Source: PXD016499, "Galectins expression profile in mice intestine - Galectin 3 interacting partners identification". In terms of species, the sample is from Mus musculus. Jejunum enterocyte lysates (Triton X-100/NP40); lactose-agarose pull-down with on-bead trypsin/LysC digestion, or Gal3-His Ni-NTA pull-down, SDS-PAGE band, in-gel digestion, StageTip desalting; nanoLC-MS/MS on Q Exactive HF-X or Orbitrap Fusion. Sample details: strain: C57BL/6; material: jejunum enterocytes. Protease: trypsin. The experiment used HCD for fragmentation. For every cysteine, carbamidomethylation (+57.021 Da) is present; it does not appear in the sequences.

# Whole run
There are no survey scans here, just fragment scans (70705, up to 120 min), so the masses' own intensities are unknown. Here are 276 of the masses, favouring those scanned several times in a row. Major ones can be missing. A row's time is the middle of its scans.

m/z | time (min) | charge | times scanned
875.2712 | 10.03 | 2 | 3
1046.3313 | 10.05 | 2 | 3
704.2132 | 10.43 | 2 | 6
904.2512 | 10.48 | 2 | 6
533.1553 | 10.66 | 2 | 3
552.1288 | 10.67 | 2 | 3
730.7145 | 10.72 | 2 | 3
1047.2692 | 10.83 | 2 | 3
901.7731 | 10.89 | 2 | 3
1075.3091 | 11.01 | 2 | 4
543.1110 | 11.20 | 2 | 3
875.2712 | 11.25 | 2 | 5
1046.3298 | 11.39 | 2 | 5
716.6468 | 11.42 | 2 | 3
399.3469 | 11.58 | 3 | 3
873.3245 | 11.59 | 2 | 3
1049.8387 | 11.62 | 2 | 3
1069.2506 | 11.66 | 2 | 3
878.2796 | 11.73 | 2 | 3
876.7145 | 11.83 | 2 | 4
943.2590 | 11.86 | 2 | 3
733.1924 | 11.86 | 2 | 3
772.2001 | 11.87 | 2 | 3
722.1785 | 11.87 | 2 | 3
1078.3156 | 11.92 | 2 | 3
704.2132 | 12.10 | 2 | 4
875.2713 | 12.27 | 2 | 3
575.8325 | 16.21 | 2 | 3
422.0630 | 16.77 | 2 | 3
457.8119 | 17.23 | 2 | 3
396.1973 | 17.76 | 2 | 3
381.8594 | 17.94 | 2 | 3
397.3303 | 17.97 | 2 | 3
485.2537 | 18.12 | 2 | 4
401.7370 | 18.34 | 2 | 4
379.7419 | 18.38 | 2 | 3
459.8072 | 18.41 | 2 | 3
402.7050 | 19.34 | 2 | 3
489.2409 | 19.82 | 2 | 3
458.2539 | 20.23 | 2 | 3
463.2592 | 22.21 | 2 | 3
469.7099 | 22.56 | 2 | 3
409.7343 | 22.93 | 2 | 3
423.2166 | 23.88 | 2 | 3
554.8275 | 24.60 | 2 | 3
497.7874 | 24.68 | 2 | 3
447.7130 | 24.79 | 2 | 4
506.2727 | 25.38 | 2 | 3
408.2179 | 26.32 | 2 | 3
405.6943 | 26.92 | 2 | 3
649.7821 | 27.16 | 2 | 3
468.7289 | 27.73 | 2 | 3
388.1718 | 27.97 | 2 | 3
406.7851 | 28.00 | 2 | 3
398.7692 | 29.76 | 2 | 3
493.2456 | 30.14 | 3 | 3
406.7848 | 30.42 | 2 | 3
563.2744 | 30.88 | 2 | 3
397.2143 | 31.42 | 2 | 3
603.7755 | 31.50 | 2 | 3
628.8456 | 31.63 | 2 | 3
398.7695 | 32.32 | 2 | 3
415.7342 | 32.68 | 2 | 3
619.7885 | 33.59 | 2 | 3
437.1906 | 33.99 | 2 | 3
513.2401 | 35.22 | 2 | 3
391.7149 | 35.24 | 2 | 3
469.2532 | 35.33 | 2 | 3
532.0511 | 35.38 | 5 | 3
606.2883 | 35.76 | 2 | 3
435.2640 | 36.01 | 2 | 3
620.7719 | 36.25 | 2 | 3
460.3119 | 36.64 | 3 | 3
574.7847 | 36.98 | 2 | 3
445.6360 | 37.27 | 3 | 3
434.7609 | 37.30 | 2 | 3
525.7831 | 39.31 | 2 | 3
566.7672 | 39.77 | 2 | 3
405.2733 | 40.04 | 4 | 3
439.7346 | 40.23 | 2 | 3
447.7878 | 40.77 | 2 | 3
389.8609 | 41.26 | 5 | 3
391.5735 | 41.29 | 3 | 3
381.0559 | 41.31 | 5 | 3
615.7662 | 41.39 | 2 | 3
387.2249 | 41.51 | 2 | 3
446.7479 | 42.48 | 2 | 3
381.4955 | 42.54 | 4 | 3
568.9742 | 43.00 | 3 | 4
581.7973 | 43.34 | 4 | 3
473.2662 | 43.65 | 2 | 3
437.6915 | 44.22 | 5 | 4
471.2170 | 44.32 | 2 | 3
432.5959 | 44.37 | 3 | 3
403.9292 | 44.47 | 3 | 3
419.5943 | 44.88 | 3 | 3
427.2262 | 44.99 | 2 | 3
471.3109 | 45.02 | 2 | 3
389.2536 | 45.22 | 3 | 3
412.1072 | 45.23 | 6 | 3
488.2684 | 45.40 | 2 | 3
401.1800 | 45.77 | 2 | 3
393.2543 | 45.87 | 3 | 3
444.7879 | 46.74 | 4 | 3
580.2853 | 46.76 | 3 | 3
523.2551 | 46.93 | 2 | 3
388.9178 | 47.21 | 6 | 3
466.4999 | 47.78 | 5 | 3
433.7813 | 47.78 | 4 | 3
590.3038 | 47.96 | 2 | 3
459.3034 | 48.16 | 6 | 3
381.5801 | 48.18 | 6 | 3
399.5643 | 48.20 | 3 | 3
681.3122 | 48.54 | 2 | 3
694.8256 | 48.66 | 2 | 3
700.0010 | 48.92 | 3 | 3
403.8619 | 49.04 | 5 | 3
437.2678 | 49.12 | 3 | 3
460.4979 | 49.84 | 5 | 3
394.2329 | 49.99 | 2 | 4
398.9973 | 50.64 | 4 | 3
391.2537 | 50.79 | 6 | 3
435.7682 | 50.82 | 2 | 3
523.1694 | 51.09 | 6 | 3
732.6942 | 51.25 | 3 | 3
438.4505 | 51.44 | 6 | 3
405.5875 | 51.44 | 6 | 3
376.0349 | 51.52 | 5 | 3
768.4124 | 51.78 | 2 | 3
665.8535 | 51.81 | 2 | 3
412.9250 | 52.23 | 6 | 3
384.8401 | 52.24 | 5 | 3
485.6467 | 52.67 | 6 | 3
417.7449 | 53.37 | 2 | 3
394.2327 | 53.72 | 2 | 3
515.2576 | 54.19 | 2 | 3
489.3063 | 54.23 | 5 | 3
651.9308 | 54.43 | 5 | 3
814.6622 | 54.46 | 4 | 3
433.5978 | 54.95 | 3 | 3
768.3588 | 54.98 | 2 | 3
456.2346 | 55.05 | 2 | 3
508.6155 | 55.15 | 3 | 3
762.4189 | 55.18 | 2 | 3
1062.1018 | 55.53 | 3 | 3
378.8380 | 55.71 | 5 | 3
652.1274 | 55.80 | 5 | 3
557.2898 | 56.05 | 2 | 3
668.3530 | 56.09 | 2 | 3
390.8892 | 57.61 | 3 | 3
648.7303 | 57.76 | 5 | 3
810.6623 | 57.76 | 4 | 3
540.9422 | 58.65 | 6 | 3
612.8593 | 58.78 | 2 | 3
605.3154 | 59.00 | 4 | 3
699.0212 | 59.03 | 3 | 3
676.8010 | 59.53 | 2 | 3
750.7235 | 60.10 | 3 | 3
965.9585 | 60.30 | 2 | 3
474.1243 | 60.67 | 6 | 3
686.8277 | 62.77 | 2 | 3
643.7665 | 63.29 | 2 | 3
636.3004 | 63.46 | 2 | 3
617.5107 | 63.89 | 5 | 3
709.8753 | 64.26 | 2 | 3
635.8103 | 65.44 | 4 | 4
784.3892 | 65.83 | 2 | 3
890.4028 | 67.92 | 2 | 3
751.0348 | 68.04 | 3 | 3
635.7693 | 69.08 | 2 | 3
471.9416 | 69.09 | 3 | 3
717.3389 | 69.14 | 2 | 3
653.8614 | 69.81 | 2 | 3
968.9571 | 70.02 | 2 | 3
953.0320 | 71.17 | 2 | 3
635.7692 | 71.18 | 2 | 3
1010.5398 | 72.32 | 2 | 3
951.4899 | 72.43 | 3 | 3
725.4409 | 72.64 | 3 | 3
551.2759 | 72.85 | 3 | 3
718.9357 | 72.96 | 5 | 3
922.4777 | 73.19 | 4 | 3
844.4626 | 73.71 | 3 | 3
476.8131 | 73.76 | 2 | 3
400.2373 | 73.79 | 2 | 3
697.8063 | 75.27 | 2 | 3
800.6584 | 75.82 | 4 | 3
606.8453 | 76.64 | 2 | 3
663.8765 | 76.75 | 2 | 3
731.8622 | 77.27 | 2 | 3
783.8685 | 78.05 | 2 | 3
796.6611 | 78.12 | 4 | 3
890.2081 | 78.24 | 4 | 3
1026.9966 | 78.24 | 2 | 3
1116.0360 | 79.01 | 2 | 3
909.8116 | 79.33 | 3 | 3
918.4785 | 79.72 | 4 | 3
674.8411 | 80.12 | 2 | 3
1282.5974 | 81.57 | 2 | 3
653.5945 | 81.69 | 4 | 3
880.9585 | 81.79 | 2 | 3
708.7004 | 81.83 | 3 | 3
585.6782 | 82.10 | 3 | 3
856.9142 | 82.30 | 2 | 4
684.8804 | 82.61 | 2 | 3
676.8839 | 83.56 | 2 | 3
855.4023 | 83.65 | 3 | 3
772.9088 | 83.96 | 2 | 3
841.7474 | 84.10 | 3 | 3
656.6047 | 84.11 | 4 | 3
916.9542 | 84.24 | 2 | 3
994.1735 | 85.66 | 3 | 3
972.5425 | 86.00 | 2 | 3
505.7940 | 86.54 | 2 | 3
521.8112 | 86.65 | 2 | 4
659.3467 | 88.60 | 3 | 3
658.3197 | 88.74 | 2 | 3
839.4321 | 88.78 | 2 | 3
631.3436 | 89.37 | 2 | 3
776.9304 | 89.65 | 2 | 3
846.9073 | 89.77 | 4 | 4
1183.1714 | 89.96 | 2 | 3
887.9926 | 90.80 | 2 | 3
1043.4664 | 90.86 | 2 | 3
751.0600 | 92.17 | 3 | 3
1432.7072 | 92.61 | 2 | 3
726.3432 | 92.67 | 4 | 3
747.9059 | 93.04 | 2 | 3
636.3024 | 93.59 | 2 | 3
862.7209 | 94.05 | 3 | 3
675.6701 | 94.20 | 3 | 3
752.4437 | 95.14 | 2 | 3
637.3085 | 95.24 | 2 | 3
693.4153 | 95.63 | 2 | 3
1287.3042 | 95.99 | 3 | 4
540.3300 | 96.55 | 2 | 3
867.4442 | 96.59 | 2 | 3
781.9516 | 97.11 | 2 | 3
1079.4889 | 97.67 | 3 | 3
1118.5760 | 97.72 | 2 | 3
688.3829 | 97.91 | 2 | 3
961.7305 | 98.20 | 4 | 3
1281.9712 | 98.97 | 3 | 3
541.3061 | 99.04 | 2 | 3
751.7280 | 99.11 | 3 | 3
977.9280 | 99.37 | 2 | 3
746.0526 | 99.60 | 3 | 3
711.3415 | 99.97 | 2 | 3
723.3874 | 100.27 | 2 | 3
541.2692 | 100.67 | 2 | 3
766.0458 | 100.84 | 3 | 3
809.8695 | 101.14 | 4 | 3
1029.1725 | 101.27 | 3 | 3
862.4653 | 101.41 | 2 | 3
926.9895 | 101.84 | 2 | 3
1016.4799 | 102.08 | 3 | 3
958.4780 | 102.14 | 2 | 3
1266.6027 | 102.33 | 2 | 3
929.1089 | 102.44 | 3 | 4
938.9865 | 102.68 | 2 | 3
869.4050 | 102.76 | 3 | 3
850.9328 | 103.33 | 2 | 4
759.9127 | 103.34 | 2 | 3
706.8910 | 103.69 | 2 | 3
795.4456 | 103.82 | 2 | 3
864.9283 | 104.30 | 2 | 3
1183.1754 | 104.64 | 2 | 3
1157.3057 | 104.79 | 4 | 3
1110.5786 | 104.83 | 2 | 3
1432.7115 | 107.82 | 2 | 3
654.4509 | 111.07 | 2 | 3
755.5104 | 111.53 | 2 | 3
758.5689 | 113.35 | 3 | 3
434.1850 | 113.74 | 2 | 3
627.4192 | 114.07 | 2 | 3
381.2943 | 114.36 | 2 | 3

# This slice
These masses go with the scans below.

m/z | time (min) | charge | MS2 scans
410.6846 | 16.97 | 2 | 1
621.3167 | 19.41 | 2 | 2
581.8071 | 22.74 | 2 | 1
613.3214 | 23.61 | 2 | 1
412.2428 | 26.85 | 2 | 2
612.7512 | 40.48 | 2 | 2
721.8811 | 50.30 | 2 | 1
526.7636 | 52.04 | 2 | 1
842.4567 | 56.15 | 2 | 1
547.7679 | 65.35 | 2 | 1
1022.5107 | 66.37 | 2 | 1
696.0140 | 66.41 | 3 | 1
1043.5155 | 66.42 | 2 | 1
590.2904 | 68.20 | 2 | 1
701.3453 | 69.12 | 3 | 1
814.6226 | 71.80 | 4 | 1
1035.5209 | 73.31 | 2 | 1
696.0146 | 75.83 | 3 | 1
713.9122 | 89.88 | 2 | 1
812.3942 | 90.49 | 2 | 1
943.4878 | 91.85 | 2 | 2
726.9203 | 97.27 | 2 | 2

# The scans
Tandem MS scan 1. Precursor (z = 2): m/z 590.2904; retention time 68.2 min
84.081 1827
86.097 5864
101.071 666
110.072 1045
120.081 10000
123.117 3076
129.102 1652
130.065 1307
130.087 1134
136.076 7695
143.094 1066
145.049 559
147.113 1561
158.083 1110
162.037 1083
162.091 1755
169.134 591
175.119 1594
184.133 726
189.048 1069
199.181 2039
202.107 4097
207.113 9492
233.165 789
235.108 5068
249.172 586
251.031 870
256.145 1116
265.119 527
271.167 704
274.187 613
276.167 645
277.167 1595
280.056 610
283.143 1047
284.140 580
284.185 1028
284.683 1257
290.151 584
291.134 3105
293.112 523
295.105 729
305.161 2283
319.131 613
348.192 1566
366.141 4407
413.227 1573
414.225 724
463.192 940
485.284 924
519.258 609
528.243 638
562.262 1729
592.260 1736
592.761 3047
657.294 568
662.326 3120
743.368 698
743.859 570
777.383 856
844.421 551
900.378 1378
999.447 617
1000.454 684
Sequence: not identified

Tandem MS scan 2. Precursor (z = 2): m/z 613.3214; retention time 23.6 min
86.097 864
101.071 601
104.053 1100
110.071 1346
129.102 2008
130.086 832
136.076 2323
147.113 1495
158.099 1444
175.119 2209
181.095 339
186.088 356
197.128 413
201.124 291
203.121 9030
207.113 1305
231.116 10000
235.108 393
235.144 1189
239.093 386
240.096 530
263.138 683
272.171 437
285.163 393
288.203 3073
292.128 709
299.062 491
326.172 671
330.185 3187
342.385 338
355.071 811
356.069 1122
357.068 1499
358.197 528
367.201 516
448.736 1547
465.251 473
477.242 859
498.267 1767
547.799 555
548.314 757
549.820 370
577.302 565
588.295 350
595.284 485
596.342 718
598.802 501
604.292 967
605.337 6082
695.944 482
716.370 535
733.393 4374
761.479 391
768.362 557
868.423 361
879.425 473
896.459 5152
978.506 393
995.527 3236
Sequence: MVVYQGGTSRK
Confidence: confident
Ions assigned:
- y1, 147.113
- y5, 548.314
- y6, 605.337
- y7, 733.393
- y7²⁺, 367.201
- y8, 896.459
- y8²⁺, 448.736
- y9, 995.527
- y9²⁺, 498.267
- y10²⁺, 547.799
- b2, 231.116
- b3, 330.185
- y1-H2O, 129.102
- y1-NH3, 130.086
- y7-NH3, 716.370
- y7-H2O²⁺, 358.197
- y8-NH3, 879.425
- y9-NH3, 978.506
- a2, 203.121
- internal QG, 186.088
- internal VY-CO, 235.144
- internal VY, 263.138
- internal YQ, 292.128
- immonium Q, 101.071
- immonium M, 104.053
- immonium Y, 136.076

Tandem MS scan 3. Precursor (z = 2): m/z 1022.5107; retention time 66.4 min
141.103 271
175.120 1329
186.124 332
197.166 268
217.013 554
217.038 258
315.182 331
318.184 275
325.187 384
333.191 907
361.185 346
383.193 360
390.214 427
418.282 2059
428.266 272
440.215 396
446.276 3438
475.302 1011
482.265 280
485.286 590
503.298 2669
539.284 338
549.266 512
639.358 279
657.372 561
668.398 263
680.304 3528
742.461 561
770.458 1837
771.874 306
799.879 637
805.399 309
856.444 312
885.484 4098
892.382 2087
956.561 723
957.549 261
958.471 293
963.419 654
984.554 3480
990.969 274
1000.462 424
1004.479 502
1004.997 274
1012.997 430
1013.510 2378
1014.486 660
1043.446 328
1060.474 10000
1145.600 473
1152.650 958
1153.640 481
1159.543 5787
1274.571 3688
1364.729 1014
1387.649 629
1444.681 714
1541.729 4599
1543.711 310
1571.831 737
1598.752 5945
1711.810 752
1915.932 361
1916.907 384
Sequence: KGFIGPGIDVPAPDMSTGER
Confidence: confident
Ions assigned:
- y1, 175.120
- y3, 361.185
- y5, 549.266
- y6, 680.304
- y8, 892.382
- y9, 963.419
- y10, 1060.474
- y11, 1159.543
- y12, 1274.571
- y13, 1387.649
- y14, 1444.681
- y15, 1541.729
- y16, 1598.752
- y16²⁺, 799.879
- y19, 1915.932
- y19²⁺, 958.471
- b2, 186.124
- b3, 333.191
- b4, 446.276
- b5, 503.298
- b7, 657.372
- b8, 770.458
- b9, 885.484
- b10, 984.554
- b12, 1152.650
- b14, 1364.729
- y10-NH3, 1043.446
- b3-H2O, 315.182
- b4-H2O, 428.266
- b5-H2O, 485.286
- b7-H2O, 639.358
- a4, 418.282
- a5, 475.302
- a8, 742.461
- a10, 956.561
- precursor-H2O²⁺, 1013.510
- internal GFI, 318.184
- internal IGPG, 325.187
- internal PGID, 383.193
- internal PGIDV, 482.265

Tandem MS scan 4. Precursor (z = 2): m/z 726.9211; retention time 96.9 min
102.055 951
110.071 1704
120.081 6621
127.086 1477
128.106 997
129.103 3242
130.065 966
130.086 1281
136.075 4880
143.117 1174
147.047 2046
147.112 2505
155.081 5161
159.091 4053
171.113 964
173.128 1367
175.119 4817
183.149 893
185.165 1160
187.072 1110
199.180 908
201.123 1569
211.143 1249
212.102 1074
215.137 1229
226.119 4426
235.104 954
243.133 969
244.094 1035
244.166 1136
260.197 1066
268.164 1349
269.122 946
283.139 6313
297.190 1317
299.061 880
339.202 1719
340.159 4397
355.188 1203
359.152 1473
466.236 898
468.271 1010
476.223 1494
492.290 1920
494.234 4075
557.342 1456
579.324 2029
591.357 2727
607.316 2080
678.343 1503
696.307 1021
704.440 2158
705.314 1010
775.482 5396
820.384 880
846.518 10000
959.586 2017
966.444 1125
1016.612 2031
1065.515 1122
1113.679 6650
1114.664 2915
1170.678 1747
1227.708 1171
Sequence: [Delta:H(2)C(2)]-AGAGGPGLAALVAFVR
Confidence: fairly confident
Ions assigned:
- y1, 175.119
- y4, 492.290
- y5, 591.357
- y6, 704.440
- y7, 775.482
- y8, 846.518
- y9, 959.586
- y10, 1016.612
- y11, 1113.679
- y11²⁺, 557.342
- y12, 1170.678
- y13, 1227.708
- b2, 155.081
- b3, 226.119
- b4, 283.139
- b5, 340.159
- b7, 494.234
- b8, 607.316
- b7-H2O, 476.223
- a2, 127.086
- a7, 466.236
- a8, 579.324
- internal GL-CO, 143.117
- internal GL, 171.113
- internal GGP, 212.102
- internal PGL, 268.164
- internal GGPG, 269.122
- internal PGLA, 339.202
- immonium F, 120.081

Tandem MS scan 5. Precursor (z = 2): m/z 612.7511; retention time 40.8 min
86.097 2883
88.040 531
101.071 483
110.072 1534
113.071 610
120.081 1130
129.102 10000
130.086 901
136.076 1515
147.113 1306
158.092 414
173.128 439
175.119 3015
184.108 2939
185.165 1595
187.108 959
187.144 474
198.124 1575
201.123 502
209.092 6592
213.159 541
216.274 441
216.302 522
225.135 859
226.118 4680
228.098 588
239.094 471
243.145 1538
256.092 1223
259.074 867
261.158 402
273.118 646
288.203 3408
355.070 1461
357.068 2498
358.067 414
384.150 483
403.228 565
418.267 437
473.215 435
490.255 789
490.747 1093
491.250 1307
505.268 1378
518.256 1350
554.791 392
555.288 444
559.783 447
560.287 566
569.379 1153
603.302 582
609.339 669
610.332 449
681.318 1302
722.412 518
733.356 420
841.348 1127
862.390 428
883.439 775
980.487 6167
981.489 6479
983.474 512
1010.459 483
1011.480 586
Sequence: [Delta:H(2)C(2)]-NDQCYDDIR
Confidence: fairly confident
Ions assigned:
- y1, 175.119
- y2, 288.203
- y3, 403.228
- y4, 518.256
- y5, 681.318
- y6, 841.348
- b2, 256.092
- b3, 384.150
- y1-NH3, 158.092
- a1, 113.071
- a2, 228.098
- immonium L/I, 86.097
- immonium D, 88.040
- immonium Q, 101.071
- immonium Y, 136.076

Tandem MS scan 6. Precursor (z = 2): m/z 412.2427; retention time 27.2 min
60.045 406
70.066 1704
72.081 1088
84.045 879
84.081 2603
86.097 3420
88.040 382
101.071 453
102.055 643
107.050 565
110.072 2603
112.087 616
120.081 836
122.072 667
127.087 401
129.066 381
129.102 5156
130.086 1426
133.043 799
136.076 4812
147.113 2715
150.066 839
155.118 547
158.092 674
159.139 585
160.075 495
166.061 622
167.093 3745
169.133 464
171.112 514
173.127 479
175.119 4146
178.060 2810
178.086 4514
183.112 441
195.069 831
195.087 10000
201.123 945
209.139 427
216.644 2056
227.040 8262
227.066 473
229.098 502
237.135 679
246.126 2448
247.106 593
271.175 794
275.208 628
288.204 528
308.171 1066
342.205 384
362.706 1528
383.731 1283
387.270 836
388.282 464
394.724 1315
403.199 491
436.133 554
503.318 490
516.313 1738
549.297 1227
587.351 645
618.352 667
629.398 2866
Sequence: GHLEVLR
Confidence: confident
Ions assigned:
- y1, 175.119
- y2, 288.204
- y3, 387.270
- y4, 516.313
- y5, 629.398
- y6²⁺, 383.731
- b2, 195.087
- b3, 308.171
- y1-NH3, 158.092
- y2-NH3, 271.175
- a2, 167.093
- immonium V, 72.081
- immonium E-H2O, 84.045
- immonium L/I, 86.097
- immonium E, 102.055
- immonium H, 110.072
- immonium R-NH3, 112.087

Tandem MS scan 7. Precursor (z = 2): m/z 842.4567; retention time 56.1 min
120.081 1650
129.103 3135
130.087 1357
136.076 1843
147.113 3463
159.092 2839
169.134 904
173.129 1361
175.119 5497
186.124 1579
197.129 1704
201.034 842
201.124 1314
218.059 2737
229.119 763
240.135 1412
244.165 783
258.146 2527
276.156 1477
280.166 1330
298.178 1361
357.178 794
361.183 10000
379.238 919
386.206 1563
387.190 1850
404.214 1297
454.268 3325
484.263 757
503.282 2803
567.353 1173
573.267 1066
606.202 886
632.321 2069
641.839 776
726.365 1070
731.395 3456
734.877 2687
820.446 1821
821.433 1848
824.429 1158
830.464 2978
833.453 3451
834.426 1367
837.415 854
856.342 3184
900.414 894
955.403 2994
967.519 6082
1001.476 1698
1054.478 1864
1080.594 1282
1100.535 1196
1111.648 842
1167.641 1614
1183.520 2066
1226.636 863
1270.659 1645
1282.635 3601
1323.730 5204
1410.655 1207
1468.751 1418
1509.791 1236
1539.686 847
Sequence: [Delta:H(2)C(2)]-VATVGLVTSTRPDGER
Confidence: doubtful
Ions assigned:
- y1, 175.119
- y3, 361.183
- y5, 573.267
- b2, 197.129
- b3, 298.178
- b5, 454.268
- b6, 567.353
- b11, 1111.648
- b13, 1323.730
- b15, 1509.791
- y8-NH3, 900.414
- y9-NH3, 1001.476
- y10-NH3, 1100.535
- y12-NH3, 1270.659
- b3-H2O, 280.166
- b4-H2O, 379.238
- a2, 169.134
- precursor-H2O²⁺, 833.453
- internal TVG-H2O, 240.135
- internal TVG, 258.146

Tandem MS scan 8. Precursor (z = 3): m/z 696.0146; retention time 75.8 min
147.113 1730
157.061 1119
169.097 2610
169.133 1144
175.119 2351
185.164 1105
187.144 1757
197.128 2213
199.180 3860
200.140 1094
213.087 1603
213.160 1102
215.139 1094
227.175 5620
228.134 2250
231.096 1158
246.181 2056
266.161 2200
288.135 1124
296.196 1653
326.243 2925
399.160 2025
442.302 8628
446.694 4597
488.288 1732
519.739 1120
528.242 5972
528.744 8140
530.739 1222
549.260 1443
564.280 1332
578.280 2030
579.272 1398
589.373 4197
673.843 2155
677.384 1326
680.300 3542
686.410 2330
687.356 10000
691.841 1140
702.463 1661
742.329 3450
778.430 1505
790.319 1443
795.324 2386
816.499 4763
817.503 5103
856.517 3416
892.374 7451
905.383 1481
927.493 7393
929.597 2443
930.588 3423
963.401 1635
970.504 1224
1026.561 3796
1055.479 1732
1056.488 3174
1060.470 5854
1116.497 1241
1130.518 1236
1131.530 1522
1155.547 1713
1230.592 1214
Compared with scan 3, this peptide measures about 42.02 Da heavier. Recurring here: scan 3's y1, y5, y6, y8 and y10. Moved by the same mass: scan 3's b2 to 228.134, b4 to 488.288, b9 to 927.493, b10 to 1026.561.
Sequence: [Acetyl]-KGFIGPGIDVPAPDMSTGER
Confidence: leaning
Ions assigned:
- y1, 175.119
- y5, 549.260
- y6, 680.300
- y7, 795.324
- y8, 892.374
- y8²⁺, 446.694
- y10, 1060.470
- y10²⁺, 530.739
- b2, 228.134
- b4, 488.288
- b9, 927.493
- b10, 1026.561
- a2, 200.140

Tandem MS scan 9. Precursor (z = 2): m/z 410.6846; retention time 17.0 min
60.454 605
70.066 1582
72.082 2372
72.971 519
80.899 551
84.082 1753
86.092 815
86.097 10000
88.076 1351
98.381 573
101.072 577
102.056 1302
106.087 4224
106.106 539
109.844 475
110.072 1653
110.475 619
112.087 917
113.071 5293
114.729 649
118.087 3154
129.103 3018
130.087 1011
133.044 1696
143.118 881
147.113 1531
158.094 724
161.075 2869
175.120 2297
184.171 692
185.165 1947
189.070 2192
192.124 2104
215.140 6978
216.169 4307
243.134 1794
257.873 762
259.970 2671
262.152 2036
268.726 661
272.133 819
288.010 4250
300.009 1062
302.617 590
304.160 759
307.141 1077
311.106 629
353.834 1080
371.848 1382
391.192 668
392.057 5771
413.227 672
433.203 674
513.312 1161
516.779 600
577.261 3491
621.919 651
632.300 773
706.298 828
Sequence: GMAQEER
Confidence: fairly confident
Ions assigned:
- y1, 175.120
- y2, 304.160
- y3, 433.203
- y5, 632.300
- b2, 189.070
- y1-NH3, 158.094
- y4-H2O²⁺, 272.133
- a2, 161.075
- immonium Q, 101.072
- immonium E, 102.056
- immonium R-NH3, 112.087

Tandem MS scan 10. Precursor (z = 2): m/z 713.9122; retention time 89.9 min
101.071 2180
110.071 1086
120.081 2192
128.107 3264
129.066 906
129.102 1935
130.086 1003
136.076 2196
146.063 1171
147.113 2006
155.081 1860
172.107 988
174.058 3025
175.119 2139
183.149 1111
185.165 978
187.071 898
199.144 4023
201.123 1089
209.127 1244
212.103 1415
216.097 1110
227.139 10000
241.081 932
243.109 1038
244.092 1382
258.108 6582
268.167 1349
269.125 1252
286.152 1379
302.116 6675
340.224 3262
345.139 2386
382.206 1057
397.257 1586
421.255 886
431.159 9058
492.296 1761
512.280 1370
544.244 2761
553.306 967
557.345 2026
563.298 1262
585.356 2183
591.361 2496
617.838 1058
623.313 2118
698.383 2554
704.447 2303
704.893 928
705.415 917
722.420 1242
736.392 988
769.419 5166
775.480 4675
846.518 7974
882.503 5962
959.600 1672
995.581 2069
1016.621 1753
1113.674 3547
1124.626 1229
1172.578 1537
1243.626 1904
Relative to scan 4, this peptide measures about 26.02 Da lighter. The peaks in common include scan 4's y5, y6, y7, y8, y9, y10, y11 and y11²⁺. Shifted by that mass: scan 4's b2 to 129.066.
Sequence: AGAGGPGLAALVAFVR
Confidence: confident
Ions assigned:
- y1, 175.119
- y3, 421.255
- y4, 492.296
- y5, 591.361
- y6, 704.447
- y7, 775.480
- y8, 846.518
- y9, 959.600
- y10, 1016.621
- y11, 1113.674
- y11²⁺, 557.345
- b2, 129.066
- b8-H2O, 563.298
- a2, 101.071
- a3, 172.107
- internal GGP, 212.103
- internal GAGG, 243.109
- internal PGL, 268.167
- internal GGPG, 269.125
- immonium F, 120.081

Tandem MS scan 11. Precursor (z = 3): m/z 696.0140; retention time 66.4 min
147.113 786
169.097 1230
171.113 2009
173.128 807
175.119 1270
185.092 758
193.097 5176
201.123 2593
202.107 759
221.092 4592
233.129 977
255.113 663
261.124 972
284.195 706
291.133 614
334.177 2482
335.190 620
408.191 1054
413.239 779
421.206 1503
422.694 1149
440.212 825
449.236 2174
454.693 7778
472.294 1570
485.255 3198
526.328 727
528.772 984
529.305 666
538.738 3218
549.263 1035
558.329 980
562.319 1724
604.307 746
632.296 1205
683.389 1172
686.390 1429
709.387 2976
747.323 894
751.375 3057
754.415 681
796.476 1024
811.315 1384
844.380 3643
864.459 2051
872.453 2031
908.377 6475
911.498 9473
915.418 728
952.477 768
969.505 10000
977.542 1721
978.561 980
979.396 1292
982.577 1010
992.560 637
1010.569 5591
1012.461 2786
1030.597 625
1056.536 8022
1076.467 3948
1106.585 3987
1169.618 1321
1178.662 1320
Sequence: [Delta:H(2)C(2)]-KGFIGPGIDVPAPDM[Oxidation]STGER
Confidence: doubtful
Ions assigned:
- y1, 175.119
- y5, 549.263
- y8, 908.377
- y8²⁺, 454.693
- y10, 1076.467
- y10²⁺, 538.738
- b4, 472.294
- b7, 683.389
- b8, 796.476
- b9, 911.498
- b10, 1010.569
- b12, 1178.662
- y6-CH4SO, 632.296
- y7-CH4SO, 747.323
- y8-CH4SO, 844.380
- y8-CH4SO²⁺, 422.694
- y9-CH4SO, 915.418
- b10-H2O, 992.560
- a10, 982.577

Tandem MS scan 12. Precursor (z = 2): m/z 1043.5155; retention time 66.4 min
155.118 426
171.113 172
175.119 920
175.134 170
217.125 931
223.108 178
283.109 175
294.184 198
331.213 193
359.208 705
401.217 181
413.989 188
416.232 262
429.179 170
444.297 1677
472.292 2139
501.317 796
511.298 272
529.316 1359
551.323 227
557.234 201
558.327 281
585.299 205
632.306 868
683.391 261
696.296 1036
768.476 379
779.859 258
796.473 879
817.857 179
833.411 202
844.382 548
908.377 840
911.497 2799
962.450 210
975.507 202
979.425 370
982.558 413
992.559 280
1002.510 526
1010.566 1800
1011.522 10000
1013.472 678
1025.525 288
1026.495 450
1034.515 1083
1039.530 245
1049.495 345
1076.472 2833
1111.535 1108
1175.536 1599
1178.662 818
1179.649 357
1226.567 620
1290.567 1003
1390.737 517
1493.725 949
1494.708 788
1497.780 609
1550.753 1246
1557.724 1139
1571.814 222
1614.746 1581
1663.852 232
Sequence: [Delta:H(2)C(2)]-KGFIGPGIDVPAPDM[Oxidation]STGER
Confidence: fairly confident
Ions assigned:
- y1, 175.119
- y6, 696.296
- y8, 908.377
- y9, 979.425
- y10, 1076.472
- y11, 1175.536
- y12, 1290.567
- y15, 1557.724
- y16, 1614.746
- b1, 155.118
- b3, 359.208
- b4, 472.292
- b5, 529.316
- b7, 683.391
- b8, 796.473
- b9, 911.497
- b10, 1010.566
- b12, 1178.662
- b14, 1390.737
- y8-CH4SO, 844.382
- y11-CH4SO, 1111.535
- y12-CH4SO, 1226.567
- y15-CH4SO, 1493.725
- y16-CH4SO, 1550.753
- b5-H2O, 511.298
- b10-H2O, 992.559
- a3, 331.213
- a4, 444.297
- a5, 501.317
- a8, 768.476
- precursor-CH4SO²⁺, 1011.522
- precursor-H2O²⁺, 1034.515
- internal IG, 171.113

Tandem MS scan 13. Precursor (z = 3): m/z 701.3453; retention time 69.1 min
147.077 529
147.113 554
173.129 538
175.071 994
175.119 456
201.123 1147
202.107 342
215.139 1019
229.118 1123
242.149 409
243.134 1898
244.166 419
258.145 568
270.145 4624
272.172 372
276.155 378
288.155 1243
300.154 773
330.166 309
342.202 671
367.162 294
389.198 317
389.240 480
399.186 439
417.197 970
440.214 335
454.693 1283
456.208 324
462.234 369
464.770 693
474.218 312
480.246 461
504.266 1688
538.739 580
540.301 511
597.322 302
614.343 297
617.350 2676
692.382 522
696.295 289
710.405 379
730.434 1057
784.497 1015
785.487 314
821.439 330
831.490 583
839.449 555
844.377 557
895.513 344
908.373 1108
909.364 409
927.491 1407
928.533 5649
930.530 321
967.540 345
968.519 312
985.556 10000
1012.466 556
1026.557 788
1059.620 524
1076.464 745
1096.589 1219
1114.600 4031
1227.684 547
Sequence: K[Acetyl]GFIGPGIDVPAPDM[Oxidation]STGER
Confidence: doubtful
Other contenders: [Acetyl]-KGFIGPGIDVPAPDM[Oxidation]STGER - doubtful
Ions assigned, assuming the first:
- y1, 175.119
- y4, 462.234
- y6, 696.295
- y8, 908.373
- y8²⁺, 454.693
- y10, 1076.464
- y10²⁺, 538.739
- b9, 927.491
- b10, 1026.557
- y8-CH4SO, 844.377
- y10-CH4SO, 1012.466

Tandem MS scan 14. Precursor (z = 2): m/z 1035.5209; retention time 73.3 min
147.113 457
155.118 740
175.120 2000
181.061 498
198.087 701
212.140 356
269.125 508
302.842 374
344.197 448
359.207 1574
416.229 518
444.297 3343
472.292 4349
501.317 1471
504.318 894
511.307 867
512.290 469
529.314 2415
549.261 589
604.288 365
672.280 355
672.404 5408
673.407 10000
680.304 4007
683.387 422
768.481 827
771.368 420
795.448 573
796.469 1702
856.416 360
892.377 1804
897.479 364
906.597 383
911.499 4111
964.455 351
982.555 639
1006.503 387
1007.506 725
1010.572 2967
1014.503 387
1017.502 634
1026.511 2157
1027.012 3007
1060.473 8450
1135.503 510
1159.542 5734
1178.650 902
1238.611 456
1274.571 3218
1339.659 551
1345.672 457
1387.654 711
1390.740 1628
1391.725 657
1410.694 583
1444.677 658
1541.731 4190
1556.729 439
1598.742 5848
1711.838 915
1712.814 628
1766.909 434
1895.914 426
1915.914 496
Against scan 12, the neutral mass is about 15.99 Da lighter. The peaks in common include that scan's b5, b7, b8, b9, b10, b12, b14 and y1. Shifted by that mass: scan 12's y6 to 680.304, y8 to 892.377, y10 to 1060.473, y11 to 1159.542, y12 to 1274.571.
Sequence: [Delta:H(2)C(2)]-KGFIGPGIDVPAPDMSTGER
Confidence: fairly confident
Ions assigned:
- y1, 175.120
- y5, 549.261
- y6, 680.304
- y8, 892.377
- y10, 1060.473
- y11, 1159.542
- y12, 1274.571
- y13, 1387.654
- y14, 1444.677
- y15, 1541.731
- y15²⁺, 771.368
- y16, 1598.742
- y17, 1711.838
- y17²⁺, 856.416
- y19, 1915.914
- b1, 155.118
- b2, 212.140
- b3, 359.207
- b4, 472.292
- b5, 529.314
- b7, 683.387
- b8, 796.469
- b9, 911.499
- b10, 1010.572
- b12, 1178.650
- b14, 1390.740
- b19, 1895.914
- b5-H2O, 511.307
- b5-NH3, 512.290
- a4, 444.297
- a5, 501.317
- a8, 768.481
- precursor-H2O²⁺, 1026.511
- precursor-NH3²⁺, 1027.012

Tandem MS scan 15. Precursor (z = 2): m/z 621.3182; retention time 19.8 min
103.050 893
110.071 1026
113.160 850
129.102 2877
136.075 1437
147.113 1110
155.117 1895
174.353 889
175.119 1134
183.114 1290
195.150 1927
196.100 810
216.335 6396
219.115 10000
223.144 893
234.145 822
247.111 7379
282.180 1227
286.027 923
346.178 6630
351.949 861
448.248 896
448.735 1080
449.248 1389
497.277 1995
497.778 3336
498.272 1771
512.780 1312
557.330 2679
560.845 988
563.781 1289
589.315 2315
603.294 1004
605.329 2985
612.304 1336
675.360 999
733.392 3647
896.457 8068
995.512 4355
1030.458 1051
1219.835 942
Against scan 2, this peptide measures about 15.99 Da heavier. The peaks in common include scan 2's y1, y6, y7, y8, y8²⁺, y9 and y9²⁺. Shifted by that mass: that scan's b2 to 247.111, b3 to 346.178.
Sequence: M[Oxidation]VVYQGGTSRK
Confidence: confident
Ions assigned:
- y1, 147.113
- y6, 605.329
- y7, 733.392
- y8, 896.457
- y8²⁺, 448.735
- y9, 995.512
- y9²⁺, 498.272
- b2, 247.111
- b3, 346.178
- y1-H2O, 129.102
- b2-CH4SO, 183.114
- b3-CH4SO, 282.180
- a2, 219.115
- precursor-CH4SO²⁺, 589.315
- precursor-H2O²⁺, 612.304
- immonium Y, 136.075

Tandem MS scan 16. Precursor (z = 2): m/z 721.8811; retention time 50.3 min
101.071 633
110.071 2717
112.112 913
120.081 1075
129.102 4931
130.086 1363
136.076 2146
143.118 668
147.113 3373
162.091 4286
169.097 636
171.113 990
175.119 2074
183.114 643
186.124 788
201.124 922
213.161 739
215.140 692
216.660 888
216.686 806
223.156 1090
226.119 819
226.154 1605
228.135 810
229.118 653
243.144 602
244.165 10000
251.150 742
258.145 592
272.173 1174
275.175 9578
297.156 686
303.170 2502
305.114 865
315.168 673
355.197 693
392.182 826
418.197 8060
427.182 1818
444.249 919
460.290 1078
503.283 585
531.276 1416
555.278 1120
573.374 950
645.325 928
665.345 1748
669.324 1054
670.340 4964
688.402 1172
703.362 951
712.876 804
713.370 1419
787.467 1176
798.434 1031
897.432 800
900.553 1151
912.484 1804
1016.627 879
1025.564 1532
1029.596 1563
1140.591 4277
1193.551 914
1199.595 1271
Sequence: [Delta:H(2)C(2)]-IYDLNKPEAEPK
Confidence: leaning
Ions assigned:
- y1, 147.113
- y2, 244.165
- y4, 444.249
- y6, 670.340
- y7, 798.434
- y8, 912.484
- y9, 1025.564
- y10, 1140.591
- b2, 303.170
- b3, 418.197
- b4, 531.276
- b5, 645.325
- b10, 1199.595
- y1-H2O, 129.102
- y1-NH3, 130.086
- y2-H2O, 226.154
- y3-H2O, 355.197
- y5-H2O, 555.278
- a1, 112.112
- a2, 275.175
- a4, 503.283
- precursor-H2O²⁺, 712.876
- precursor-NH3²⁺, 713.370
- internal DL-CO, 201.124
- internal LN, 228.135
- internal DL, 229.118
- internal NK, 243.144
- internal YDL, 392.182
- internal PEAE, 427.182
- immonium Y, 136.076

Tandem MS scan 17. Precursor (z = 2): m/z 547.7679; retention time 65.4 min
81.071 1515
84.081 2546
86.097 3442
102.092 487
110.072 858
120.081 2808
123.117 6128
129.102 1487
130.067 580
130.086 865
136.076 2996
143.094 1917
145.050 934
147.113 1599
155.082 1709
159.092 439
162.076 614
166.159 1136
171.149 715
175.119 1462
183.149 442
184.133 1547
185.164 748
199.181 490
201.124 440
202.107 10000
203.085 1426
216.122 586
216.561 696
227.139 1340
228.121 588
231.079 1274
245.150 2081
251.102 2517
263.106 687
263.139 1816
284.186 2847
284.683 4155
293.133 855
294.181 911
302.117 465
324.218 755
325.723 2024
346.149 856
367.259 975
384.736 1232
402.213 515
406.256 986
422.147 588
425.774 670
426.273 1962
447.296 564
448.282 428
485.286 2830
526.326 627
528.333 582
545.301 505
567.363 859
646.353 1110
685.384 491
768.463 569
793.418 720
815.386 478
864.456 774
Sequence: [Delta:H(2)C(2)]-GM[Oxidation]AFTLQER
Confidence: tentative
Ions assigned:
- y1, 175.119
- y4, 545.301
- y5, 646.353
- y6, 793.418
- y7, 864.456
- b2, 231.079
- b3, 302.117
- a2, 203.085
- immonium L/I, 86.097
- immonium F, 120.081

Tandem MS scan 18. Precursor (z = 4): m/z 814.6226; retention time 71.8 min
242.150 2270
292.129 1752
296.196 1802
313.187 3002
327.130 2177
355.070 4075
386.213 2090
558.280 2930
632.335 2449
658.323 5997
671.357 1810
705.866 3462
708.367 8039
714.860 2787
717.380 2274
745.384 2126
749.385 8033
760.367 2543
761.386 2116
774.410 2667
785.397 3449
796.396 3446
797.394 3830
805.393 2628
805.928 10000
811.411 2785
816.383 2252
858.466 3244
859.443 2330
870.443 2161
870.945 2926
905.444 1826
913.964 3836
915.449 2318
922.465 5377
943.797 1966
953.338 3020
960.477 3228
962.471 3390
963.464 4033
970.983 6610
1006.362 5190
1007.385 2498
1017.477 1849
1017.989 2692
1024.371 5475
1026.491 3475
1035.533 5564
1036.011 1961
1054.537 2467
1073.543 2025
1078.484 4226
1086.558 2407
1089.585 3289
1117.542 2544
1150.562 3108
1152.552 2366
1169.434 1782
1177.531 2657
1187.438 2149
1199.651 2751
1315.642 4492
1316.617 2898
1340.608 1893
Sequence: ATGGGYESDDAYQNSELSFLDIHNIHVM[Oxidation]R
Confidence: confident
Ions assigned:
- y4, 558.280
- y5, 671.357
- y6, 785.397
- y7, 922.465
- y8, 1035.533
- y9, 1150.562
- y10²⁺, 632.335
- y11²⁺, 705.866
- y12²⁺, 749.385
- y13²⁺, 805.928
- y14²⁺, 870.443
- y15²⁺, 913.964
- y16²⁺, 970.983
- b10, 953.338
- b11, 1024.371
- b12, 1187.438
- y7-CH4SO, 858.466
- y7-NH3, 905.444
- y10-CH4SO, 1199.651
- y12-CH4SO²⁺, 717.380
- y13-NH3²⁺, 797.394
- y16-NH3²⁺, 962.471
- y17-NH3²⁺, 1026.491
- b11-H2O, 1006.362
- b12-H2O, 1169.434
- b25-H2O²⁺, 1340.608
- internal YQ, 292.129
- y14²⁺+i, 870.945

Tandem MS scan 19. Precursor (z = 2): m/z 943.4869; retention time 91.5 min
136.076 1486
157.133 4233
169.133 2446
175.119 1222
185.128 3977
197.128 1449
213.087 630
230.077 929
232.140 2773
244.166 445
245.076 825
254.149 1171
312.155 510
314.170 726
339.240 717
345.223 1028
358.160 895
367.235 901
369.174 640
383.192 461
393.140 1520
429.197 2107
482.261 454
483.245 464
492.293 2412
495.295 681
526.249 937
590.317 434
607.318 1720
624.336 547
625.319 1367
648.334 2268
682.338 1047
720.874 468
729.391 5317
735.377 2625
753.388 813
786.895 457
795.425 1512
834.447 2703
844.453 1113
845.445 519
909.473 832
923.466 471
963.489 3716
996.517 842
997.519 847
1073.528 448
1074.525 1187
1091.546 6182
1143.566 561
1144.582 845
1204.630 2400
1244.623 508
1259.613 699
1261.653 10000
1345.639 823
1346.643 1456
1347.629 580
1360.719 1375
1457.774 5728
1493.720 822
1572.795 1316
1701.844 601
Sequence: ALEDPVGLQEVQDFIGR
Confidence: confident
Ions assigned:
- y1, 175.119
- y2, 232.140
- y3, 345.223
- y4, 492.293
- y5, 607.318
- y6, 735.377
- y7, 834.447
- y8, 963.489
- y9, 1091.546
- y10, 1204.630
- y11, 1261.653
- y12, 1360.719
- y13, 1457.774
- y13²⁺, 729.391
- y14, 1572.795
- y15, 1701.844
- b2, 185.128
- b3, 314.170
- b4, 429.197
- b5, 526.249
- b6, 625.319
- b7, 682.338
- b8, 795.425
- y9-H2O, 1073.528
- y9-NH3, 1074.525
- y11-NH3, 1244.623
- y13-NH3²⁺, 720.874
- a2, 157.133
- internal PV-CO, 169.133
- internal PV, 197.128
- internal DP, 213.087
- internal ED, 245.076
- internal PVG, 254.149
- internal DPV, 312.155
- internal LED, 358.160
- internal PVGL, 367.235
- internal DPVG, 369.174
- internal PVGLQ, 495.295
- internal PVGLQE, 624.336

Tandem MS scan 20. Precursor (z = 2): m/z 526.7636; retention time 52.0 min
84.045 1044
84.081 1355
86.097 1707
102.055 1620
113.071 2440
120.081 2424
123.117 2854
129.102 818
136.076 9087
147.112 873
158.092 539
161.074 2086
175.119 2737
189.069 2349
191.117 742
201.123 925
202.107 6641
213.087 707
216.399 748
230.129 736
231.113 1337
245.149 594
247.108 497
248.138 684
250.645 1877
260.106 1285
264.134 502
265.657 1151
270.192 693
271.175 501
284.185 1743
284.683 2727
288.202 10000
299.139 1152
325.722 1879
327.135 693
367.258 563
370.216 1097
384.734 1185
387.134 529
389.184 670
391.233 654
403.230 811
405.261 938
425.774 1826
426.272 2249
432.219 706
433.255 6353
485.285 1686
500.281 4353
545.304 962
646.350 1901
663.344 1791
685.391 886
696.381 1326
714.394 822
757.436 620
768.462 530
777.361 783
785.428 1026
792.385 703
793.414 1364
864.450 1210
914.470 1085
Sequence: GMAFTLQER
Confidence: confident
Ions assigned:
- y1, 175.119
- y3, 432.219
- y4, 545.304
- y5, 646.350
- y6, 793.414
- y7, 864.450
- b2, 189.069
- b3, 260.106
- y1-NH3, 158.092
- a2, 161.074
- immonium E-H2O, 84.045
- immonium L/I, 86.097
- immonium E, 102.055
- immonium F, 120.081

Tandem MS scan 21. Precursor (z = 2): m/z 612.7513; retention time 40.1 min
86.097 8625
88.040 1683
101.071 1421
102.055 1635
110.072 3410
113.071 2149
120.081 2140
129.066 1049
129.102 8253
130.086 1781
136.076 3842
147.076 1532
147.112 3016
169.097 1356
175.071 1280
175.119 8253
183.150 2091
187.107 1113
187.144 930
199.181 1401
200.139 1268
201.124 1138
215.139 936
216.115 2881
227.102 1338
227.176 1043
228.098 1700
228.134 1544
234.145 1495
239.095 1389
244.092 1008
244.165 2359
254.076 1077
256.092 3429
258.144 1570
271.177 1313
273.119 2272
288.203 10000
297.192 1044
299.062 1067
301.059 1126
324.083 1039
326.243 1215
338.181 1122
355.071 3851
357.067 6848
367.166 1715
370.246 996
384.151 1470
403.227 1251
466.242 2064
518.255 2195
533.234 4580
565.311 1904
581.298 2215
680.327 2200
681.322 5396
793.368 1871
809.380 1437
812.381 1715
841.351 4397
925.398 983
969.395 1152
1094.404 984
The same precursor as scan 5. Shared peaks include that scan's b2, b3, y1, y2, y3, y4, y5 and y6.
Sequence: [Delta:H(2)C(2)]-NDQCYDDIR
Confidence: fairly confident
Ions assigned:
- y1, 175.119
- y2, 288.203
- y3, 403.227
- y4, 518.255
- y5, 681.322
- y6, 841.351
- b2, 256.092
- b3, 384.151
- y2-NH3, 271.177
- a1, 113.071
- a2, 228.098
- immonium L/I, 86.097
- immonium D, 88.040
- immonium Q, 101.071
- immonium Y, 136.076

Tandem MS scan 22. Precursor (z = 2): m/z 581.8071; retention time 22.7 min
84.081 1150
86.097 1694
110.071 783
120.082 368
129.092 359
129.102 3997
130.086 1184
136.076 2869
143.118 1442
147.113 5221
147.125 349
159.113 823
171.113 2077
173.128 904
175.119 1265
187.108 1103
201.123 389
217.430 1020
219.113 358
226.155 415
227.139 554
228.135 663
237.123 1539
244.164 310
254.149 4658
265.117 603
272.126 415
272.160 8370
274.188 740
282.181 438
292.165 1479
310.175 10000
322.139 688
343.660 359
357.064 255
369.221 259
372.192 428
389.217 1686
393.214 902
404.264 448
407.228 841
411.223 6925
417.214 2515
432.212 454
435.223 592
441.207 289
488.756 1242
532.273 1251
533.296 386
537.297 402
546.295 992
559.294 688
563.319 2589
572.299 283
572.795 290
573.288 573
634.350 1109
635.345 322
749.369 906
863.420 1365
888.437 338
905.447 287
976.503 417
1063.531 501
Sequence: VSLNDTETRK
Confidence: confident
Ions assigned:
- y1, 147.113
- y3, 404.264
- y4, 533.296
- y5, 634.350
- y6, 749.369
- y7, 863.420
- y7²⁺, 432.212
- y8, 976.503
- y8²⁺, 488.756
- y9, 1063.531
- y9²⁺, 532.273
- b2, 187.108
- y1-H2O, 129.102
- y1-NH3, 130.086
- b3-H2O, 282.181
- a2, 159.113
- precursor-H2O²⁺, 572.795
- precursor-NH3²⁺, 573.288
- immonium K-NH3, 84.081
- immonium L/I, 86.097

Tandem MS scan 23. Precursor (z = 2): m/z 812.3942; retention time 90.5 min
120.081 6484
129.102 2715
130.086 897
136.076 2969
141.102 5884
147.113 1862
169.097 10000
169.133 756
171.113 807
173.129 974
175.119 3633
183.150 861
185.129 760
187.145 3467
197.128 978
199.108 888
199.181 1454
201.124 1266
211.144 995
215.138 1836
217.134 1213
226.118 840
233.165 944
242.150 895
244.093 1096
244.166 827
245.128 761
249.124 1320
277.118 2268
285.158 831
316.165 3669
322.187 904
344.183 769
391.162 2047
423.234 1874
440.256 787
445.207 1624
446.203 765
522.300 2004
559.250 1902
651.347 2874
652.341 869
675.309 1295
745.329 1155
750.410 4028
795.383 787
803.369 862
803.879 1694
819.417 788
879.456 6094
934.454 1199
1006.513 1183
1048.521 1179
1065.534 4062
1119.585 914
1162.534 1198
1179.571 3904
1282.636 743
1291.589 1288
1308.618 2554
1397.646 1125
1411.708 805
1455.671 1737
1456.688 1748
Sequence: [Delta:H(2)C(2)]-AAFENWEVEVTFR
Confidence: fairly confident
Ions assigned:
- y1, 175.119
- y2, 322.187
- y3, 423.234
- y4, 522.300
- y5, 651.347
- y6, 750.410
- y7, 879.456
- y8, 1065.534
- y9, 1179.571
- y10, 1308.618
- b2, 169.097
- b3, 316.165
- b4, 445.207
- b5, 559.250
- b6, 745.329
- y10-NH3, 1291.589
- a2, 141.102
- precursor-NH3²⁺, 803.879
- internal VT-CO, 173.129
- internal VT, 201.124
- internal EN, 244.093
- internal TF, 249.124
- internal FE, 277.118
- internal FEN, 391.162
- immonium F, 120.081

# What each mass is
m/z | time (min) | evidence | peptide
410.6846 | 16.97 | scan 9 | GMAQEER
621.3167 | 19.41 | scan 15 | M[Oxidation]VVYQGGTSRK
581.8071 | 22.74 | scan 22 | VSLNDTETRK
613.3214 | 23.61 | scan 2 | MVVYQGGTSRK
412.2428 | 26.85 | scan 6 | GHLEVLR
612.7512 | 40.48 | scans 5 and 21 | [Delta:H(2)C(2)]-NDQCYDDIR
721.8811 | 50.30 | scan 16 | [Delta:H(2)C(2)]-IYDLNKPEAEPK (uncertain)
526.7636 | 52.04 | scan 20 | GMAFTLQER
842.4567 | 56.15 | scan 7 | [Delta:H(2)C(2)]-VATVGLVTSTRPDGER (only a guess)
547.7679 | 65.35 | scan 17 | [Delta:H(2)C(2)]-GM[Oxidation]AFTLQER (uncertain)
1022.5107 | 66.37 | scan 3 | KGFIGPGIDVPAPDMSTGER
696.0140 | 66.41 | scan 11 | [Delta:H(2)C(2)]-KGFIGPGIDVPAPDM[Oxidation]STGER (only a guess)
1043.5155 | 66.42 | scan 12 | [Delta:H(2)C(2)]-KGFIGPGIDVPAPDM[Oxidation]STGER
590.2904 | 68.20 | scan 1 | not assigned
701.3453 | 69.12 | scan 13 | K[Acetyl]GFIGPGIDVPAPDM[Oxidation]STGER (only a guess)
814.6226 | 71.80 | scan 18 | ATGGGYESDDAYQNSELSFLDIHNIHVM[Oxidation]R
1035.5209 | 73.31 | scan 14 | [Delta:H(2)C(2)]-KGFIGPGIDVPAPDMSTGER
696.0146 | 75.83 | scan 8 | [Acetyl]-KGFIGPGIDVPAPDMSTGER (uncertain)
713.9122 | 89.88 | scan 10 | AGAGGPGLAALVAFVR
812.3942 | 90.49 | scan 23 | [Delta:H(2)C(2)]-AAFENWEVEVTFR
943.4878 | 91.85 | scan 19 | ALEDPVGLQEVQDFIGR
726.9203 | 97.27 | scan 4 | [Delta:H(2)C(2)]-AGAGGPGLAALVAFVR